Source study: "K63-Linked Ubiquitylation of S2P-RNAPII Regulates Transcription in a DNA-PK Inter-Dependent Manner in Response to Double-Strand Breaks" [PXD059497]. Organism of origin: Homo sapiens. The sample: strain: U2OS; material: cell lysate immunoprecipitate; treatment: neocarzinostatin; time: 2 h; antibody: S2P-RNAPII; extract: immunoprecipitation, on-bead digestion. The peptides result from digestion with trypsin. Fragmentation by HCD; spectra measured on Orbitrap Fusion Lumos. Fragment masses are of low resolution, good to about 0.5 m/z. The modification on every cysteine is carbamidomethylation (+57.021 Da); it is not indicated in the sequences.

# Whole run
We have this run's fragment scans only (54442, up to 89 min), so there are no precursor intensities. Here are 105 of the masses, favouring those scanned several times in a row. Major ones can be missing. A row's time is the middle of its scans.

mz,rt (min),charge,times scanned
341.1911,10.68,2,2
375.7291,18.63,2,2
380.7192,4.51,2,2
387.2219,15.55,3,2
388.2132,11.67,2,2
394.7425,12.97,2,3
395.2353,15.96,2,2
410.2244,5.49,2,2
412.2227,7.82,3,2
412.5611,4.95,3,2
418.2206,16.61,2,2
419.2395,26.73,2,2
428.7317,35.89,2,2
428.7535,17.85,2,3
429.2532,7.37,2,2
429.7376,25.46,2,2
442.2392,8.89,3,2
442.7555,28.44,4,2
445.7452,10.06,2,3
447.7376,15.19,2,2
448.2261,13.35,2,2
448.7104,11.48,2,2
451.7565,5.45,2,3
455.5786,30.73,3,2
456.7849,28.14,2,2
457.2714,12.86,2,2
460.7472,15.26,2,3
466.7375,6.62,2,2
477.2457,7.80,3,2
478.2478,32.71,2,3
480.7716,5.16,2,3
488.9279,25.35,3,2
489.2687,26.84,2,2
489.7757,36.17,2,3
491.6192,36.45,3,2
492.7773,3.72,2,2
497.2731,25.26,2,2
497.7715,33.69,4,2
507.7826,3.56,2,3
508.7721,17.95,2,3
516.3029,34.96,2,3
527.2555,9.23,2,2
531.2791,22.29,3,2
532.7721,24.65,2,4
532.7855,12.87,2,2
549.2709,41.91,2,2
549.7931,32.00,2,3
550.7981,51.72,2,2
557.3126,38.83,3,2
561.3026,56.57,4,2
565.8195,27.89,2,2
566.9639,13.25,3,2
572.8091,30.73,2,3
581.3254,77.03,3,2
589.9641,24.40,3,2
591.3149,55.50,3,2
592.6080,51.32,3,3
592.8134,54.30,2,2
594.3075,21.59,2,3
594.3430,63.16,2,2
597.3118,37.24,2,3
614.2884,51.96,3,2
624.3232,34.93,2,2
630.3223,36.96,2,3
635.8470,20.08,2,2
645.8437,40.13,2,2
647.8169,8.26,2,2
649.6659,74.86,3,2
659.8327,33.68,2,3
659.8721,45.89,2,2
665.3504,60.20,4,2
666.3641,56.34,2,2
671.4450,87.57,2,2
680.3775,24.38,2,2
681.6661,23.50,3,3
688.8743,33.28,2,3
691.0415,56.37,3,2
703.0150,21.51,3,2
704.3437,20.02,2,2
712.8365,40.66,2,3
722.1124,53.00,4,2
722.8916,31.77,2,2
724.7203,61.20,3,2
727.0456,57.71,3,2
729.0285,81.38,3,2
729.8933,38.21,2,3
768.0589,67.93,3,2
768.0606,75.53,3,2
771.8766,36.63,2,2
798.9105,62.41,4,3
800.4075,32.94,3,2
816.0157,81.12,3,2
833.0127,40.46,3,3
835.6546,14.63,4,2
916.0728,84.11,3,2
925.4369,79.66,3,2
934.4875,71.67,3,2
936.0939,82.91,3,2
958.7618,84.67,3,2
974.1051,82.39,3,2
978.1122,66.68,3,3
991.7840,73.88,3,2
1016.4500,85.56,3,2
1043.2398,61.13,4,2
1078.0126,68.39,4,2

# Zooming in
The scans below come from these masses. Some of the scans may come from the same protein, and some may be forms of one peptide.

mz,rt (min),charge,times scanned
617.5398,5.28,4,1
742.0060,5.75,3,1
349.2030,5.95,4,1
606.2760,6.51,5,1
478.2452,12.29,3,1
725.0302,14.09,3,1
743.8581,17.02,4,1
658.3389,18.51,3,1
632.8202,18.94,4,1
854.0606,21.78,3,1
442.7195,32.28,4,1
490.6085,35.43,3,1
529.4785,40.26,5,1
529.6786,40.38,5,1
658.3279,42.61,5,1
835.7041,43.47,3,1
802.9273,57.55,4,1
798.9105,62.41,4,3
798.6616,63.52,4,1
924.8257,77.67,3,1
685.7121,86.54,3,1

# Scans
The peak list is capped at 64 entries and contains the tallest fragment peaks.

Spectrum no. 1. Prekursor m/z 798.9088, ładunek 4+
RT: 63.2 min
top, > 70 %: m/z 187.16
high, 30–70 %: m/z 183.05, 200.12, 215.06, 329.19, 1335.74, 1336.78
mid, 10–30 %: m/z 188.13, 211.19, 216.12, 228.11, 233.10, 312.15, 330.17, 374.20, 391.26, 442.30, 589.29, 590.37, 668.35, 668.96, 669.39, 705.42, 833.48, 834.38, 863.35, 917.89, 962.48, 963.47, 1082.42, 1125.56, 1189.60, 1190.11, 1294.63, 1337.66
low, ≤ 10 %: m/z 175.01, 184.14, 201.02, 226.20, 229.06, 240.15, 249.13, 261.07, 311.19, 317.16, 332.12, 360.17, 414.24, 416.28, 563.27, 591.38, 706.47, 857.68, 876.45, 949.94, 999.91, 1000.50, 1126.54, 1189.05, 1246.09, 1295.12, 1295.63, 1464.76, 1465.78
Interpretation: TINLYPLTN(deam)YTFGTKEPLYEKDSSVAAR [toss-up]
From: Cleavage and polyadenylation specificity factor subunit 5 (NUDT21, O43809), if the peptide is right
Matched peaks: y1 at 175.01 | a2 at 187.16 | b2 at 215.06 | y2-H2O at 228.11 | b3-H2O at 311.19 | b3-NH3 at 312.15 | y3 at 317.16 | b3 at 329.19 | y4 at 416.28 | b4 at 442.30 | y10^2+ at 563.27 | y6 at 590.37 | y6 isotope at 591.38 | y12^2+ at 668.35 | y7 at 705.42 | y7 isotope at 706.47 | y8 at 833.48 | y8 isotope at 834.38 | y16^2+ at 876.45 | y24^3+ at 917.89 | y9 at 962.48 | y18^2+ at 1000.50 | y10 at 1125.56 | y10 isotope at 1126.54 | y21^2+ at 1189.60 | y22^2+ at 1246.09 | y23^2+ at 1294.63 | y12 at 1335.74 | y12 isotope at 1336.78 | y13 at 1464.76

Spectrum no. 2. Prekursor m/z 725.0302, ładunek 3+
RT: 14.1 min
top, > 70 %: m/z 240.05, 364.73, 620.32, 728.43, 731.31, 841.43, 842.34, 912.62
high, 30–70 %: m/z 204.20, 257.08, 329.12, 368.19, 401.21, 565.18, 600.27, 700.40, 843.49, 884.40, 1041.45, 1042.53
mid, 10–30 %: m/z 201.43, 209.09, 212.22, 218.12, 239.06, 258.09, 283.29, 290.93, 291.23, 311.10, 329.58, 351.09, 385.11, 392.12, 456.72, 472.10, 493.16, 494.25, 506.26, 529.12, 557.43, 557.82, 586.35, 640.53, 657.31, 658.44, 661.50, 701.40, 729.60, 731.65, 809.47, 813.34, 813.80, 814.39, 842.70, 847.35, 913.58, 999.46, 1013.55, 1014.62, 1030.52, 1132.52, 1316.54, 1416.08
Interpretation: MRLQQALAEQQQQNNTSGK [near certain]
From: Mediator of RNA polymerase II transcription subunit 31 (MED31, Q9Y3C7)
Matched peaks: y2 at 204.20 | y3 at 291.23 | b5^2+ at 329.12 | b6^2+ at 364.73 | y4 at 392.12 | b3 at 401.21 | b8^2+ at 456.72 | y5 at 506.26 | y10-H2O^2+ at 557.82 | y6 at 620.32 | b11-H2O^2+ at 640.53 | b5 at 657.31 | a6 at 700.40 | b6 at 728.43 | b6 isotope at 729.60 | y7-NH3 at 731.31 | b7 at 841.43 | b8 at 912.62 | b8 isotope at 913.58 | b9 at 1041.45 | b9 isotope at 1042.53 | y10 at 1132.52

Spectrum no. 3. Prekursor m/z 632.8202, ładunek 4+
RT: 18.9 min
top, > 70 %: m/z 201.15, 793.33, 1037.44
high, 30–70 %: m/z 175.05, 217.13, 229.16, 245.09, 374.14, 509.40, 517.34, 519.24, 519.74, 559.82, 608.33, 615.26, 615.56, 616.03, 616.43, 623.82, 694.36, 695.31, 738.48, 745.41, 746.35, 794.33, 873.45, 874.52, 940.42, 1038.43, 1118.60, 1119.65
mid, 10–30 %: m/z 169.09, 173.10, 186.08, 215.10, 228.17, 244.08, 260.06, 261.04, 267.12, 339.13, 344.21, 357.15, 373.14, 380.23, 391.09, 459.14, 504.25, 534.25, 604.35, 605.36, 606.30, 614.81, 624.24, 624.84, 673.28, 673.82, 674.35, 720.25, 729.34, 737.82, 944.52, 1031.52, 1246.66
Interpretation: IEHEVSSSGQEVQSSAKEVTQLR [near certain]
From: Keratin, type I cytoskeletal 9 (KRT9, P35527) (or a close relative), a common contaminant
Matched peaks: y1 at 175.05 | a2 at 215.10 | y6^2+ at 373.14 | b3 at 380.23 | y4 at 517.34 | y10^2+ at 559.82 | b5 at 608.33 | y11-H2O^2+ at 614.81 | y11^2+ at 623.82 | y12^2+ at 673.28 | y13-NH3^2+ or y13-H2O^2+ at 729.34 | y13^2+ at 737.82 | y6 at 745.41 | b15^2+ at 793.33 | y7 at 873.45 | y8 at 944.52 | y9 at 1031.52 | b10-NH3 at 1037.44 | b10-NH3 isotope at 1038.43 | y10 at 1118.60 | y10 isotope at 1119.65 | y11 at 1246.66

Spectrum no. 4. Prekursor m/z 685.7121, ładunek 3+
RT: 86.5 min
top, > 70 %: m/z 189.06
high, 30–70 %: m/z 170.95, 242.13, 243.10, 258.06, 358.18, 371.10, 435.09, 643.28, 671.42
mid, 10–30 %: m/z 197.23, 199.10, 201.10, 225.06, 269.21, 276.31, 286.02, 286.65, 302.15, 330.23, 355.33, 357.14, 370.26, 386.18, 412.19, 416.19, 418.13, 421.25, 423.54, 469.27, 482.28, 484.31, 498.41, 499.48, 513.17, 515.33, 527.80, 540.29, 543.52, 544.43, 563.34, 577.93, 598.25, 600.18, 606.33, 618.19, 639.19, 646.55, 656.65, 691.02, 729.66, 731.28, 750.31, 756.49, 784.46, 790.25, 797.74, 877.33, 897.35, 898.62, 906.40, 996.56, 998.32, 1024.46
Interpretation: IQKETALLQELEDLELGI [near certain]
From: Eukaryotic translation initiation factor 2A (EIF2A, Q9BY44)
Matched peaks: y2 at 189.06 | b2 at 242.13 | y3 at 302.15 | b3 at 370.26 | b4-NH3 at 482.28 | y5 at 544.43 | b10^2+ at 577.93 | b6 at 671.42 | b13^2+ or a7 at 756.49 | b7 at 784.46

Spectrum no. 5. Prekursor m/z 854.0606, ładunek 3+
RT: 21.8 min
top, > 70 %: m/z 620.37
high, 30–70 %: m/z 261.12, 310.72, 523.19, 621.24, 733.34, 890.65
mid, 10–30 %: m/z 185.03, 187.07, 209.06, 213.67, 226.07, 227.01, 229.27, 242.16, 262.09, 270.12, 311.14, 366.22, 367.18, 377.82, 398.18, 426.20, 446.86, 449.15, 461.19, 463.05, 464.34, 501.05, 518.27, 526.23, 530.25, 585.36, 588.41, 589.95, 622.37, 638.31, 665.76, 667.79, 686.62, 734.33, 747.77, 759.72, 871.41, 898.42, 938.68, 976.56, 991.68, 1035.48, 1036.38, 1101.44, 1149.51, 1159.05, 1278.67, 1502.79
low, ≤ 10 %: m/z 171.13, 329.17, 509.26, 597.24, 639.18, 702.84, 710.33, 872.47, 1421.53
Interpretation: HAASYSSDSENQGSYSGVIPPPPGR [near certain]
From: RalBP1-associated Eps domain-containing protein 1 (REPS1, Q96D71)
Matched peaks: b2 at 209.06 | y4^2+ at 213.67 | y6^2+ at 310.72 | y3 at 329.17 | b4 at 367.18 | y4 at 426.20 | b10^2+ at 518.27 | y5 at 523.19 | b5 at 530.25 | y6 at 620.37 | y6 isotope at 621.24 | b13^2+ at 667.79 | y7 at 733.34 | y7 isotope at 734.33 | y17^2+ or y9-H2O at 871.41 | y10 at 976.56 | b10 at 1035.48 | b10 isotope at 1036.38 | b11 at 1149.51 | b14 at 1421.53

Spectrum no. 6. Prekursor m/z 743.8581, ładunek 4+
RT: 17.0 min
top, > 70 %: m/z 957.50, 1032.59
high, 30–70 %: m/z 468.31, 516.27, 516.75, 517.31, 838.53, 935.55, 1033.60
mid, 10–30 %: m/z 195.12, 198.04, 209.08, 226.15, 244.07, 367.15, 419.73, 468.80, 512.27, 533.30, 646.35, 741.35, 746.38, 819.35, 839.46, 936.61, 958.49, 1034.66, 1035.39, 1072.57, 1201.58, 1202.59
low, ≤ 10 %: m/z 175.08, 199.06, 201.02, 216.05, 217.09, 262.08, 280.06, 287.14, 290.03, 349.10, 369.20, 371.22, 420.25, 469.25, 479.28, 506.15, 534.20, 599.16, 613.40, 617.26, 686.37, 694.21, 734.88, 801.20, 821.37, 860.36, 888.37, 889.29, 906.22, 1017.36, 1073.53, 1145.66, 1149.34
Relative to scan 5, the neutral mass is about 412.24 Da heavier. Shared peaks include that scan's b2, b4, b10 and b11. Shifted by that mass, divided by the ion's charge: that scan's y3 to 741.35 (y7 here), y4 to 838.53 (y8 here), y4^2+ to 419.73 (y8^2+ here), y5 to 935.55 (y9 here), y6 to 1032.59 (y10 here).
Interpretation: HAASYSSDSENQGSYSGVIPPPPGRGQVK [near certain]
From: RalBP1-associated Eps domain-containing protein 1 (REPS1, Q96D71)
Matched peaks: b2 at 209.08 | y4^2+ at 216.05 | b3-H2O at 262.08 | b3 at 280.06 | b4-H2O at 349.10 | b4 at 367.15 | y7^2+ at 371.22 | y8^2+ at 419.73 | y9^2+ at 468.31 | b5-H2O at 512.27 | y10^2+ at 516.75 | b6-H2O at 599.16 | b6 at 617.26 | y7 at 741.35 | b8 at 819.35 | y8-NH3 at 821.37 | y8 at 838.53 | y8 isotope at 839.46 | b9-H2O at 888.37 | y9 at 935.55 | y9 isotope at 936.61 | b10-H2O at 1017.36 | y10 at 1032.59 | y10 isotope at 1033.60 | b10 at 1035.39 | y11 at 1145.66 | b11 at 1149.34

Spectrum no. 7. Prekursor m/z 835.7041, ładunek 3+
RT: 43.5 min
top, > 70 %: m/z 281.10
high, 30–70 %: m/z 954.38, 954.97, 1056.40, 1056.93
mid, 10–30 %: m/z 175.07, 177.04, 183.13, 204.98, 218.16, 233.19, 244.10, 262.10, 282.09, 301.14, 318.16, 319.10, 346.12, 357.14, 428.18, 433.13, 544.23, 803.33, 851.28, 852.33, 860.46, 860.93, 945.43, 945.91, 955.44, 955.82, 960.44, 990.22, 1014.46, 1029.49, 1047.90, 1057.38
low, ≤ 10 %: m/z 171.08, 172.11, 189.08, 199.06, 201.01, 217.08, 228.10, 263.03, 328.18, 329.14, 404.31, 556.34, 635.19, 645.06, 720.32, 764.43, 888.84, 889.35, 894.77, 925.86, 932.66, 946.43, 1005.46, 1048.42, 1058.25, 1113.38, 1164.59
Interpretation: KVEAKKEESEESDDDMGFGLFD [near certain]
From: Large ribosomal subunit protein P1 (RPLP1, P05386)
Matched peaks: b2 at 228.10 | y2 at 281.10 | b3 at 357.14 | b4 at 428.18 | y4-H2O at 433.13 | b5 at 556.34 | b14^2+ at 803.33 | b15^2+ at 860.46 | b16^2+ at 925.86 | b17^2+ at 954.38 | b9 at 1029.49 | b19^2+ at 1056.40 | y10-H2O or b20^2+ at 1113.38

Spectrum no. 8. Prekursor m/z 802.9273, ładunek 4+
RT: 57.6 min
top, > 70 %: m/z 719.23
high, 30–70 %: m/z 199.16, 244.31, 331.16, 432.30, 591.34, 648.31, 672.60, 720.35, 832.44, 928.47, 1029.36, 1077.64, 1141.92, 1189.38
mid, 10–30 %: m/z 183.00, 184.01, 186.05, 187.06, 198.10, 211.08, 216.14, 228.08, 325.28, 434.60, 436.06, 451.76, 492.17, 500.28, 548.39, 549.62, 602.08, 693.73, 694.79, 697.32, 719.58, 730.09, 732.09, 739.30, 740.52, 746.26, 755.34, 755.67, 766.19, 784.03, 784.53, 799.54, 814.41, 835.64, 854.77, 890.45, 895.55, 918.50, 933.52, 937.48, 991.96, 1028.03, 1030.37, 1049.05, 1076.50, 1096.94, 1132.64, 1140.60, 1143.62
Interpretation: SQQERDWVLNEFKHGKAPILIATDVASR [very likely]
From: Probable ATP-dependent RNA helicase DDX5 (DDX5, P17844)
Matched peaks: b2-H2O at 198.10 | b2 at 216.14 | y4 at 432.30 | y6 at 648.31 | y7 at 719.23 | b19^3+ at 755.67 | y8-H2O at 814.41 | y8 at 832.44 | b14-H2O^2+ at 890.45 | b16^2+ at 991.96 | b8 at 1029.36 | b8 isotope at 1030.37 | b18^2+ at 1076.50 | b19^2+ at 1132.64 | y21^2+ at 1140.60 | b20^2+ at 1189.38

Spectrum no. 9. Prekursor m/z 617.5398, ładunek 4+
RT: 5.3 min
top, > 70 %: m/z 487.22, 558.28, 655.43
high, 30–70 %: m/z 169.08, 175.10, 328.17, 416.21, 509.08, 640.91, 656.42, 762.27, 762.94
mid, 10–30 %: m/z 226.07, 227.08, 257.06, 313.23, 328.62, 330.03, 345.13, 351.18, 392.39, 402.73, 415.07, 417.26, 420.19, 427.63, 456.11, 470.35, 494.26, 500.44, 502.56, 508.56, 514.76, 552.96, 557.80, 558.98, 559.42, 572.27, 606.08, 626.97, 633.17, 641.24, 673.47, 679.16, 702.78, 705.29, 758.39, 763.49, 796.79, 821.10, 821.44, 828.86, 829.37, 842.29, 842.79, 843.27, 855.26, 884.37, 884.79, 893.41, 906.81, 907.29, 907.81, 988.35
Interpretation: SRKEEAGAGEQHQDCEPAAAAVR [near certain]
From: Ubinuclein-1 (UBN1, Q9NPG3)
Matched peaks: y1 at 175.10 | b2-H2O at 226.07 | b2-NH3 at 227.08 | y7^2+ or y3-NH3 at 328.17 | y3 at 345.13 | b6^2+ at 351.18 | y4 at 416.21 | y5 at 487.22 | y6 at 558.28 | b11^2+ at 572.27 | b12^2+ at 640.91 | y7 at 655.43 | y7 isotope at 656.42 | b13^2+ at 705.29 | b7 at 758.39 | b14^2+ at 762.27 | b8 at 829.37 | b15^2+ at 842.79 | y16^2+ at 855.26 | y17^2+ at 884.37 | b16^2+ at 906.81

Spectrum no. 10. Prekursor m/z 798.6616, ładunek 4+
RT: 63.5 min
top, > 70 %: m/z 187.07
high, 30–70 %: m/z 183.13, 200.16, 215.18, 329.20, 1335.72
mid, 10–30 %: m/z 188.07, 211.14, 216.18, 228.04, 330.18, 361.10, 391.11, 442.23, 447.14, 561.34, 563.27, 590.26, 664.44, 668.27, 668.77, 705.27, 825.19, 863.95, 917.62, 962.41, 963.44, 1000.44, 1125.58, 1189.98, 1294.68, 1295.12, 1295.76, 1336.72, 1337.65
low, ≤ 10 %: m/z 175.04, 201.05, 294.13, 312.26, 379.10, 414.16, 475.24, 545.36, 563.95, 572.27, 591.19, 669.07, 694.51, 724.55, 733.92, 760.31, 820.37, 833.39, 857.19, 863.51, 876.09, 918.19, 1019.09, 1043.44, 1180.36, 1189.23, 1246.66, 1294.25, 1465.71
Interpretation: TINLYPLTNYTFGTKEPLYEKDSSVAAR [near certain]
From: Cleavage and polyadenylation specificity factor subunit 5 (NUDT21, O43809)
Matched peaks: y1 at 175.04 | a2 at 187.07 | b2 at 215.18 | b3-NH3 at 312.26 | b3 at 329.20 | b4 at 442.23 | y10^2+ at 563.27 | y6-H2O at 572.27 | y6 at 590.26 | y6 isotope at 591.19 | y12^2+ at 668.27 | y7 at 705.27 | y8 at 833.39 | y23^3+ at 863.51 | y16^2+ at 876.09 | y24^3+ at 917.62 | y9 at 962.41 | y10 at 1125.58 | y21^2+ at 1189.23 | y23^2+ at 1294.25 | b11 at 1294.68 | y12 at 1335.72 | y12 isotope at 1336.72

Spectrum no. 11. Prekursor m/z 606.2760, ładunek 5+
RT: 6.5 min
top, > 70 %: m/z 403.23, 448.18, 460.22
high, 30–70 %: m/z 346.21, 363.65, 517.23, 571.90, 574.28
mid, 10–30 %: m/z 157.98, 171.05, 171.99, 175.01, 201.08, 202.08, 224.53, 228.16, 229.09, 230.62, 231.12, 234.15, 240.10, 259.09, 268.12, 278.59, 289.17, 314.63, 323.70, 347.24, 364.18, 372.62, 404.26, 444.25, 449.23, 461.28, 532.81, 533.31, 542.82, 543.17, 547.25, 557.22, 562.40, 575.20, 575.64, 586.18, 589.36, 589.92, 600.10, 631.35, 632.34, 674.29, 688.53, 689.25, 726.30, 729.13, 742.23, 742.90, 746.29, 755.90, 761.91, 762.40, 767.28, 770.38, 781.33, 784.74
Interpretation: RAHT(ph)PTPGIYMGRPTHSGGGGGGGGGGGGGGGGR [likely]; or RAHTPT(ph)PGIYMGRPTHSGGGGGGGGGGGGGGGGR [long shot]
These differ only in where the modification sits.
From: Transformer-2 protein homolog alpha (TRA2A, Q13595)
Matched peaks, assuming the first: b2 at 228.16 | y3 at 289.17 | b6-H3PO4^2+ at 323.70 | y4 at 346.21 | y5 at 403.23 | y5 isotope at 404.26 | b4-H3PO4 at 448.18 | b4-H3PO4 isotope at 449.23 | y6 at 460.22 | y6 isotope at 461.28 | y7 at 517.23 | y8-NH3 at 557.22 | y8 at 574.28 | y8 isotope at 575.20 | y9 at 631.35 | b6-H2O at 726.30

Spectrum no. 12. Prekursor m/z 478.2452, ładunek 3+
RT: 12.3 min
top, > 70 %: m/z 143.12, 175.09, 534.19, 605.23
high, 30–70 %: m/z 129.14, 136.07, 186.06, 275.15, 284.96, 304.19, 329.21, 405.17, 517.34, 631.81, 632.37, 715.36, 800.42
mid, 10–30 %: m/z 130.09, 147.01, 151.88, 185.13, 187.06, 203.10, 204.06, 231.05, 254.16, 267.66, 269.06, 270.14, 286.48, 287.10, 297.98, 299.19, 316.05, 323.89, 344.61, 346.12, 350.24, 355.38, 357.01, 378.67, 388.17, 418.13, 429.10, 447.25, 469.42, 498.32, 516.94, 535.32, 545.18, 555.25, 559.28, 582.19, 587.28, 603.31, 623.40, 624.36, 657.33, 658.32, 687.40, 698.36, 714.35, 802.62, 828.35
Interpretation: GLVRECLAETER [near certain]
From: Cyclin-dependent kinase 2-associated protein 1 (CDK2AP1, O14519)
Matched peaks: a2 at 143.12 | y1 at 175.09 | y3^2+ at 203.10 | y4^2+ at 267.66 | b3 at 270.14 | y2-NH3 at 287.10 | y2 at 304.19 | y3-NH3 at 388.17 | y3 at 405.17 | y4 at 534.19 | y4 isotope at 535.32 | b5 at 555.25 | y9^2+ at 582.19 | y5-H2O at 587.28 | y5 at 605.23 | y10^2+ at 631.81 | b6 at 715.36 | b7 at 828.35

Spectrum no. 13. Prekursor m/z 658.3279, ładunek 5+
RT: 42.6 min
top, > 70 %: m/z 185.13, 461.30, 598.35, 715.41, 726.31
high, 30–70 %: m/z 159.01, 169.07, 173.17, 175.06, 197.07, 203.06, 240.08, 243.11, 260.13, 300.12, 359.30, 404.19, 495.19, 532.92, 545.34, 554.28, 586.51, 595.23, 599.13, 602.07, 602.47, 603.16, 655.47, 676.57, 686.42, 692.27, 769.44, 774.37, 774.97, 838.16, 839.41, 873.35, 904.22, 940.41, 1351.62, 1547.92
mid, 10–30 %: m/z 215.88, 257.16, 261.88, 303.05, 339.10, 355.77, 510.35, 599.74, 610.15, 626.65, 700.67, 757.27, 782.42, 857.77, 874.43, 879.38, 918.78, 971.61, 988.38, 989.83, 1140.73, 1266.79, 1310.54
Interpretation: MKVITCEIAWHNKEPVYSLDFQHGTAGR [near certain]
From: Chromatin assembly factor 1 subunit B (CHAF1B, Q13112)
Matched peaks: W immonium at 159.01 | y1 at 175.06 | b2 at 260.13 | y3 at 303.05 | b3 at 359.30 | y4 at 404.19 | y5 at 461.30 | y6 at 598.35 | y16^3+ at 602.47 | b17^3+ at 700.67 | y7 at 726.31 | y14^2+ at 774.37 | y8 at 873.35 | y8 isotope at 874.43 | y9 at 988.38 | y12 at 1351.62 | y14 at 1547.92

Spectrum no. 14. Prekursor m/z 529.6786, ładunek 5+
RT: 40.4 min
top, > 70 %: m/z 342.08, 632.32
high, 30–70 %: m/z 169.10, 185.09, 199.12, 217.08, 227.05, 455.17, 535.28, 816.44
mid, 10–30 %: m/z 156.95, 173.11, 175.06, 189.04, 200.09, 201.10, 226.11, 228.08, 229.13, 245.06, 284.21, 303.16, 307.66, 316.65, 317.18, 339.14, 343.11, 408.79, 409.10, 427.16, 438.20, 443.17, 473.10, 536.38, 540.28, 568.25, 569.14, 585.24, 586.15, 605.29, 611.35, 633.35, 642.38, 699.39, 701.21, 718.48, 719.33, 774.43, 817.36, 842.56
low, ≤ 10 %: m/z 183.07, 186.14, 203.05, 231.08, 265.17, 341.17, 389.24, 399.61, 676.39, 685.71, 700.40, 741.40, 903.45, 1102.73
Interpretation: IMPEDIIINCSKDAKVPSPPPGHK at M+1 [near certain]
From: DNA topoisomerase 1 (TOP1, P11387)
Matched peaks: a2 at 217.08 | b2-H2O at 227.05 | b2 at 245.06 | y2 at 284.21 | y6^2+ at 316.65 | y3 at 341.17 | b3 at 342.08 | y8^2+ at 408.79 | y4 at 438.20 | a4 at 443.17 | y5 at 535.28 | y5 isotope at 536.38 | b5-H2O at 568.25 | y6 at 632.32 | y6 isotope at 633.35 | y7 at 719.33 | y8 at 816.44 | y8 isotope at 817.36

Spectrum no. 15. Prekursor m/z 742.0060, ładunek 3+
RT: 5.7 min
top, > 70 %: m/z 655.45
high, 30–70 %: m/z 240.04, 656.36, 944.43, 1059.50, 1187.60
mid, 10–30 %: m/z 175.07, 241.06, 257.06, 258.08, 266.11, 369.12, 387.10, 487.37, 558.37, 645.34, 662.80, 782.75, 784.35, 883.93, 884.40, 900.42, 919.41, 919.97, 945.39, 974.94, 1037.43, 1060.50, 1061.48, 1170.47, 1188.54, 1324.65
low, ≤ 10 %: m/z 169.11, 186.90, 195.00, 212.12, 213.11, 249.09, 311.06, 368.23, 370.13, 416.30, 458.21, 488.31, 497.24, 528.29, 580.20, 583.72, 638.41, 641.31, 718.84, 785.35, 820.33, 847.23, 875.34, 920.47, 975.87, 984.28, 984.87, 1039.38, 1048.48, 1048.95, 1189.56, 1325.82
Compared with scan 9, the neutral mass is about 243.13 Da lighter. Shared peaks include that scan's y1, y4, y5, y6, y7 and y17^2+.
Interpretation: KEEAGAGEQHQDCEPAAAAVR [near certain]
From: Ubinuclein-1 (UBN1, Q9NPG3)
Matched peaks: y1 at 175.07 | b2 or b5^2+ at 258.08 | b3-H2O at 369.12 | b3 or b8^2+ at 387.10 | y4 at 416.30 | b4 at 458.21 | y5 at 487.37 | y5 isotope at 488.31 | b5-H2O at 497.24 | y6 at 558.37 | b16^3+ at 580.20 | y7-NH3 at 638.41 | y7 at 655.45 | y7 isotope at 656.36 | y12^2+ at 662.80 | y8 at 784.35 | y15^2+ at 820.33 | y17^2+ at 883.93 | b9 at 900.42 | y18^2+ at 919.41 | y9 at 944.43 | y9 isotope at 945.39 | y19-H2O^2+ at 974.94 | y19^2+ at 984.28 | b10 at 1037.43 | y20^2+ at 1048.95 | y10 at 1059.50 | y10 isotope at 1060.50 | y11 at 1187.60 | y11 isotope at 1188.54 | y12 at 1324.65 | y12 isotope at 1325.82

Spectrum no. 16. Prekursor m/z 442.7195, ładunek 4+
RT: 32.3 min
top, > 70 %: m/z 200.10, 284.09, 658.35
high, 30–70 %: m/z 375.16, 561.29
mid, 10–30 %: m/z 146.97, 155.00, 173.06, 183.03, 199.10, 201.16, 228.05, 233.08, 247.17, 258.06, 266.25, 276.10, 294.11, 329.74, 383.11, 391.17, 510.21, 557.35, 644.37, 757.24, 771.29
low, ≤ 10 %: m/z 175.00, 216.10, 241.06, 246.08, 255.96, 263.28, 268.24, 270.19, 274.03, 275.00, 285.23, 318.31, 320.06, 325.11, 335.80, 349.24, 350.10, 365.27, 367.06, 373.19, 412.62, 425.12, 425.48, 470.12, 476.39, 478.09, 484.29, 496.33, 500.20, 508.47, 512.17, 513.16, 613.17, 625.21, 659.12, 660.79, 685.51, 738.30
Interpretation: LLKEYGFCIMDNHK [very likely]
From: DNA topoisomerase 1 (TOP1, P11387)
Matched peaks: y1 at 146.97 | a2 at 199.10 | y3^2+ at 200.10 | y2 at 284.09 | b4 at 484.29 | y9^2+ at 561.29 | y5 at 644.37 | y6 at 757.24 | y12^2+ at 771.29

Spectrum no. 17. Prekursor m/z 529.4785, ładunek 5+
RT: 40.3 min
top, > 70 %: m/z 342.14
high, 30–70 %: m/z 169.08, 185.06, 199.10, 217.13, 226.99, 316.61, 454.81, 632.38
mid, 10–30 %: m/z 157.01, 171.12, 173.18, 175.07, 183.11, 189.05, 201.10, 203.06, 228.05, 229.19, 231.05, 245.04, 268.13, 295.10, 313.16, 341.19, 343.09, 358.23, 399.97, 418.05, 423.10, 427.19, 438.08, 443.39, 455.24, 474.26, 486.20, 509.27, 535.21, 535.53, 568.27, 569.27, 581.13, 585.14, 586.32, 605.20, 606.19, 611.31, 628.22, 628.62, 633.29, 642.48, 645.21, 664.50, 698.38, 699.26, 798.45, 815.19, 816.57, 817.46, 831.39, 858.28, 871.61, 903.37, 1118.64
Interpretation: IMPEDIIINCSKDAKVPSPPPGHK [near certain]
From: DNA topoisomerase 1 (TOP1, P11387)
Matched peaks: y3^2+ at 171.12 | a2 at 217.13 | b2-H2O at 226.99 | b2 at 245.04 | y5^2+ at 268.13 | y6^2+ at 316.61 | y3 at 341.19 | b3 at 342.14 | y4 at 438.08 | y5 at 535.21 | b5 at 586.32 | y6 at 632.38 | y6 isotope at 633.29 | b6 at 699.26 | y8-H2O at 798.45 | y8 at 816.57

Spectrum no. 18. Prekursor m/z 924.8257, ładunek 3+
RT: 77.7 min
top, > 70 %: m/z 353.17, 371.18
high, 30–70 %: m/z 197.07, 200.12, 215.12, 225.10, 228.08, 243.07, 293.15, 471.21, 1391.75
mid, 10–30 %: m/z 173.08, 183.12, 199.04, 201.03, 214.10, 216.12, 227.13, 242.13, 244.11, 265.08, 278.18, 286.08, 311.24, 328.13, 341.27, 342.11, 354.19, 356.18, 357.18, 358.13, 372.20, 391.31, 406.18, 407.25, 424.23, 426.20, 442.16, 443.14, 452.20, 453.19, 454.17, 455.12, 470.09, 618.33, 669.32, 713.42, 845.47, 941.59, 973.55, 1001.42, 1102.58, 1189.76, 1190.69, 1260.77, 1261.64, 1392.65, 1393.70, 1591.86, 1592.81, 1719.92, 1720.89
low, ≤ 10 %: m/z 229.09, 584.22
Interpretation: ELQVLDGANIQSIMASEKQVNILMK [near certain]
From: Exocyst complex component 1 (EXOC1, Q9NV70)
Matched peaks: a2 at 215.12 | b2-H2O at 225.10 | b2 at 243.07 | y2 at 278.18 | b3-H2O at 353.17 | b3 at 371.18 | b3 isotope at 372.20 | y3 at 391.31 | b4-H2O at 452.20 | b9^2+ at 471.21 | y5 at 618.33 | y7 at 845.47 | y8 at 973.55 | y9 at 1102.58 | y10 at 1189.76 | y10 isotope at 1190.69 | y11 at 1260.77 | y11 isotope at 1261.64 | y12 at 1391.75 | y12 isotope at 1392.65 | y14 at 1591.86 | y14 isotope at 1592.81 | y15 at 1719.92 | y15 isotope at 1720.89

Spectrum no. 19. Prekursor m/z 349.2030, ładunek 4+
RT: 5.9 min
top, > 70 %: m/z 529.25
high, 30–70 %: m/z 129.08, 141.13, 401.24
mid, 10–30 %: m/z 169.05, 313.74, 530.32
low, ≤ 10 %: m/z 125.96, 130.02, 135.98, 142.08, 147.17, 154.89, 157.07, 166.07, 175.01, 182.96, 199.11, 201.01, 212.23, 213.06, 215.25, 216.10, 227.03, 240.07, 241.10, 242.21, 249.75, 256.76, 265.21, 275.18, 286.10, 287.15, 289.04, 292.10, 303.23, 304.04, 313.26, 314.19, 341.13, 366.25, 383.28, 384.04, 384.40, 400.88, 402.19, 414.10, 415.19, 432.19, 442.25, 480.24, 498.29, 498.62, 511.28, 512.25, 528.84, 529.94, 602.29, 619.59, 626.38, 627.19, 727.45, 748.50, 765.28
Interpretation: GDLDKAYTKLIR at M+1 [long shot]; or SKPIPIMPASPQK [long shot]
More than one peptide fits the precursor and some of the fragments.
From: Exocyst complex component 1 (EXOC1, Q9NV70), if the peptide is right
Matched peaks, assuming the first: Y immonium at 135.98 | y1 at 175.01 | b4^2+ or y3^2+ at 201.01 | b3 at 286.10 | y3-H2O at 383.28 | y3 at 401.24 | y3 isotope at 402.19 | b5 or y4 at 529.25

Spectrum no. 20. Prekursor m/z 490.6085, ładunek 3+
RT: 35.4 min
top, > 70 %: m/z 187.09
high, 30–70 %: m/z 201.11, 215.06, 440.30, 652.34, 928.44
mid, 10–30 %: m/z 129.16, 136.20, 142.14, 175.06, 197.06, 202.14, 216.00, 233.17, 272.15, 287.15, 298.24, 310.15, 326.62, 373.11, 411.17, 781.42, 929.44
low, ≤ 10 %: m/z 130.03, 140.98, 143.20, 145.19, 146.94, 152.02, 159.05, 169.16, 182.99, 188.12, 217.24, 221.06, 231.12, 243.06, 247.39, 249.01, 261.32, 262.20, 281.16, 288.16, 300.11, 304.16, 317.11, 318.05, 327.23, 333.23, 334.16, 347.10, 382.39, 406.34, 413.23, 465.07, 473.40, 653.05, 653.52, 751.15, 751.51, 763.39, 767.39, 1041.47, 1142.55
Interpretation: ITLTLFEPDHKR [near certain]
From: Ubinuclein-1 (UBN1, Q9NPG3)
Matched peaks: y2^2+ at 152.02 | y1 at 175.06 | a2 at 187.09 | b2-H2O at 197.06 | b2 at 215.06 | b3-H2O or y7^3+ at 310.15 | y5^2+ at 326.62 | y6-H2O^2+ at 382.39 | b4-H2O at 411.17 | y3 at 440.30 | y5 at 652.34 | y6-H2O at 763.39 | y6 at 781.42 | y7 at 928.44 | y7 isotope at 929.44 | y8 at 1041.47 | y9 at 1142.55

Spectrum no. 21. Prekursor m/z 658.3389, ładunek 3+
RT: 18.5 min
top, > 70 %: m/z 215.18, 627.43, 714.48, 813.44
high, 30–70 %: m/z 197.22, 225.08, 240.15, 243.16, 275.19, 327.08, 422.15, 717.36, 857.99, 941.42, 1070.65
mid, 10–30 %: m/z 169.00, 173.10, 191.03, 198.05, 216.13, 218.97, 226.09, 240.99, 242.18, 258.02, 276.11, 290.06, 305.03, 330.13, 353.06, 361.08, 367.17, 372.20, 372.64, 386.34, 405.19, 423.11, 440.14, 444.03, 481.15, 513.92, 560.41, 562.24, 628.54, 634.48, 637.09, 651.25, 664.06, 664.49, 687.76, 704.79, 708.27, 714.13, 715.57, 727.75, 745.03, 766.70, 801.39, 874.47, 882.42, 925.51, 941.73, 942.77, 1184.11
Interpretation: ELQSMADQEQVSPAAIKK [very likely]
Matched peaks: a2 at 215.18 | b2-H2O at 225.08 | b2 at 243.16 | y2 at 275.19 | b4-H2O at 440.14 | y6 at 627.43 | y6 isotope at 628.54 | y7 at 714.48 | y7 isotope at 715.57 | y8 at 813.44 | y9 at 941.73 | y10 at 1070.65

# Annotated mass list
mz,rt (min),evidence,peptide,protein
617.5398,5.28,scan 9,SRKEEAGAGEQHQDCEPAAAAVR,UBN1
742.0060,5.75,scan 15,KEEAGAGEQHQDCEPAAAAVR,UBN1
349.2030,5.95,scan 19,GDLDKAYTKLIR at M+1 (only a guess),"EXOC1, if the peptide is right"
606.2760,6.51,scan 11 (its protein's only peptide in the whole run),RAHT(ph)PTPGIYMGRPTHSGGGGGGGGGGGGGGGGR (site uncertain),TRA2A (rests on one peptide)
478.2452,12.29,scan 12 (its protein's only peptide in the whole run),GLVRECLAETER,CDK2AP1 (rests on one peptide)
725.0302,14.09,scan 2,MRLQQALAEQQQQNNTSGK,MED31
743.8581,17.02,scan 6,HAASYSSDSENQGSYSGVIPPPPGRGQVK,REPS1
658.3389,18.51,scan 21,ELQSMADQEQVSPAAIKK,-
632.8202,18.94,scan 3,IEHEVSSSGQEVQSSAKEVTQLR,"KRT9 (or a close relative), a contaminant"
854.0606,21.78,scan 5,HAASYSSDSENQGSYSGVIPPPPGR,REPS1
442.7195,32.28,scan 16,LLKEYGFCIMDNHK,TOP1
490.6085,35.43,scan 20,ITLTLFEPDHKR,UBN1
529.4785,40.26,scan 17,IMPEDIIINCSKDAKVPSPPPGHK,TOP1
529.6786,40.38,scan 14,IMPEDIIINCSKDAKVPSPPPGHK at M+1,TOP1
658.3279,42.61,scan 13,MKVITCEIAWHNKEPVYSLDFQHGTAGR,CHAF1B
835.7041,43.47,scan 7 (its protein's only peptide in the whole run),KVEAKKEESEESDDDMGFGLFD,RPLP1 (rests on one peptide)
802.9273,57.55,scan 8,SQQERDWVLNEFKHGKAPILIATDVASR,DDX5
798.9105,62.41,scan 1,TINLYPLTN(deam)YTFGTKEPLYEKDSSVAAR (uncertain),"NUDT21, if the peptide is right"
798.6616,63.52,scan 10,TINLYPLTNYTFGTKEPLYEKDSSVAAR,NUDT21
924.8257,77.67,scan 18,ELQVLDGANIQSIMASEKQVNILMK,EXOC1
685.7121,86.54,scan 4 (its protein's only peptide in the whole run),IQKETALLQELEDLELGI,EIF2A (rests on one peptide)

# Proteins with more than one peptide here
- Scans 5 and 6: 2 peptides of RalBP1-associated Eps domain-containing protein 1 (REPS1, Q96D71). These scans cover residues 112-140 of its 796 residues.
- Scans 9, 15 and 20: 3 peptides of Ubinuclein-1 (UBN1, Q9NPG3). These scans cover residues 24-58 of its 1134 residues.
- Scans 14, 16 and 17: 2 peptides of DNA topoisomerase 1 (TOP1, P11387). These scans cover residues 334-347 and 377-400 of its 765 residues.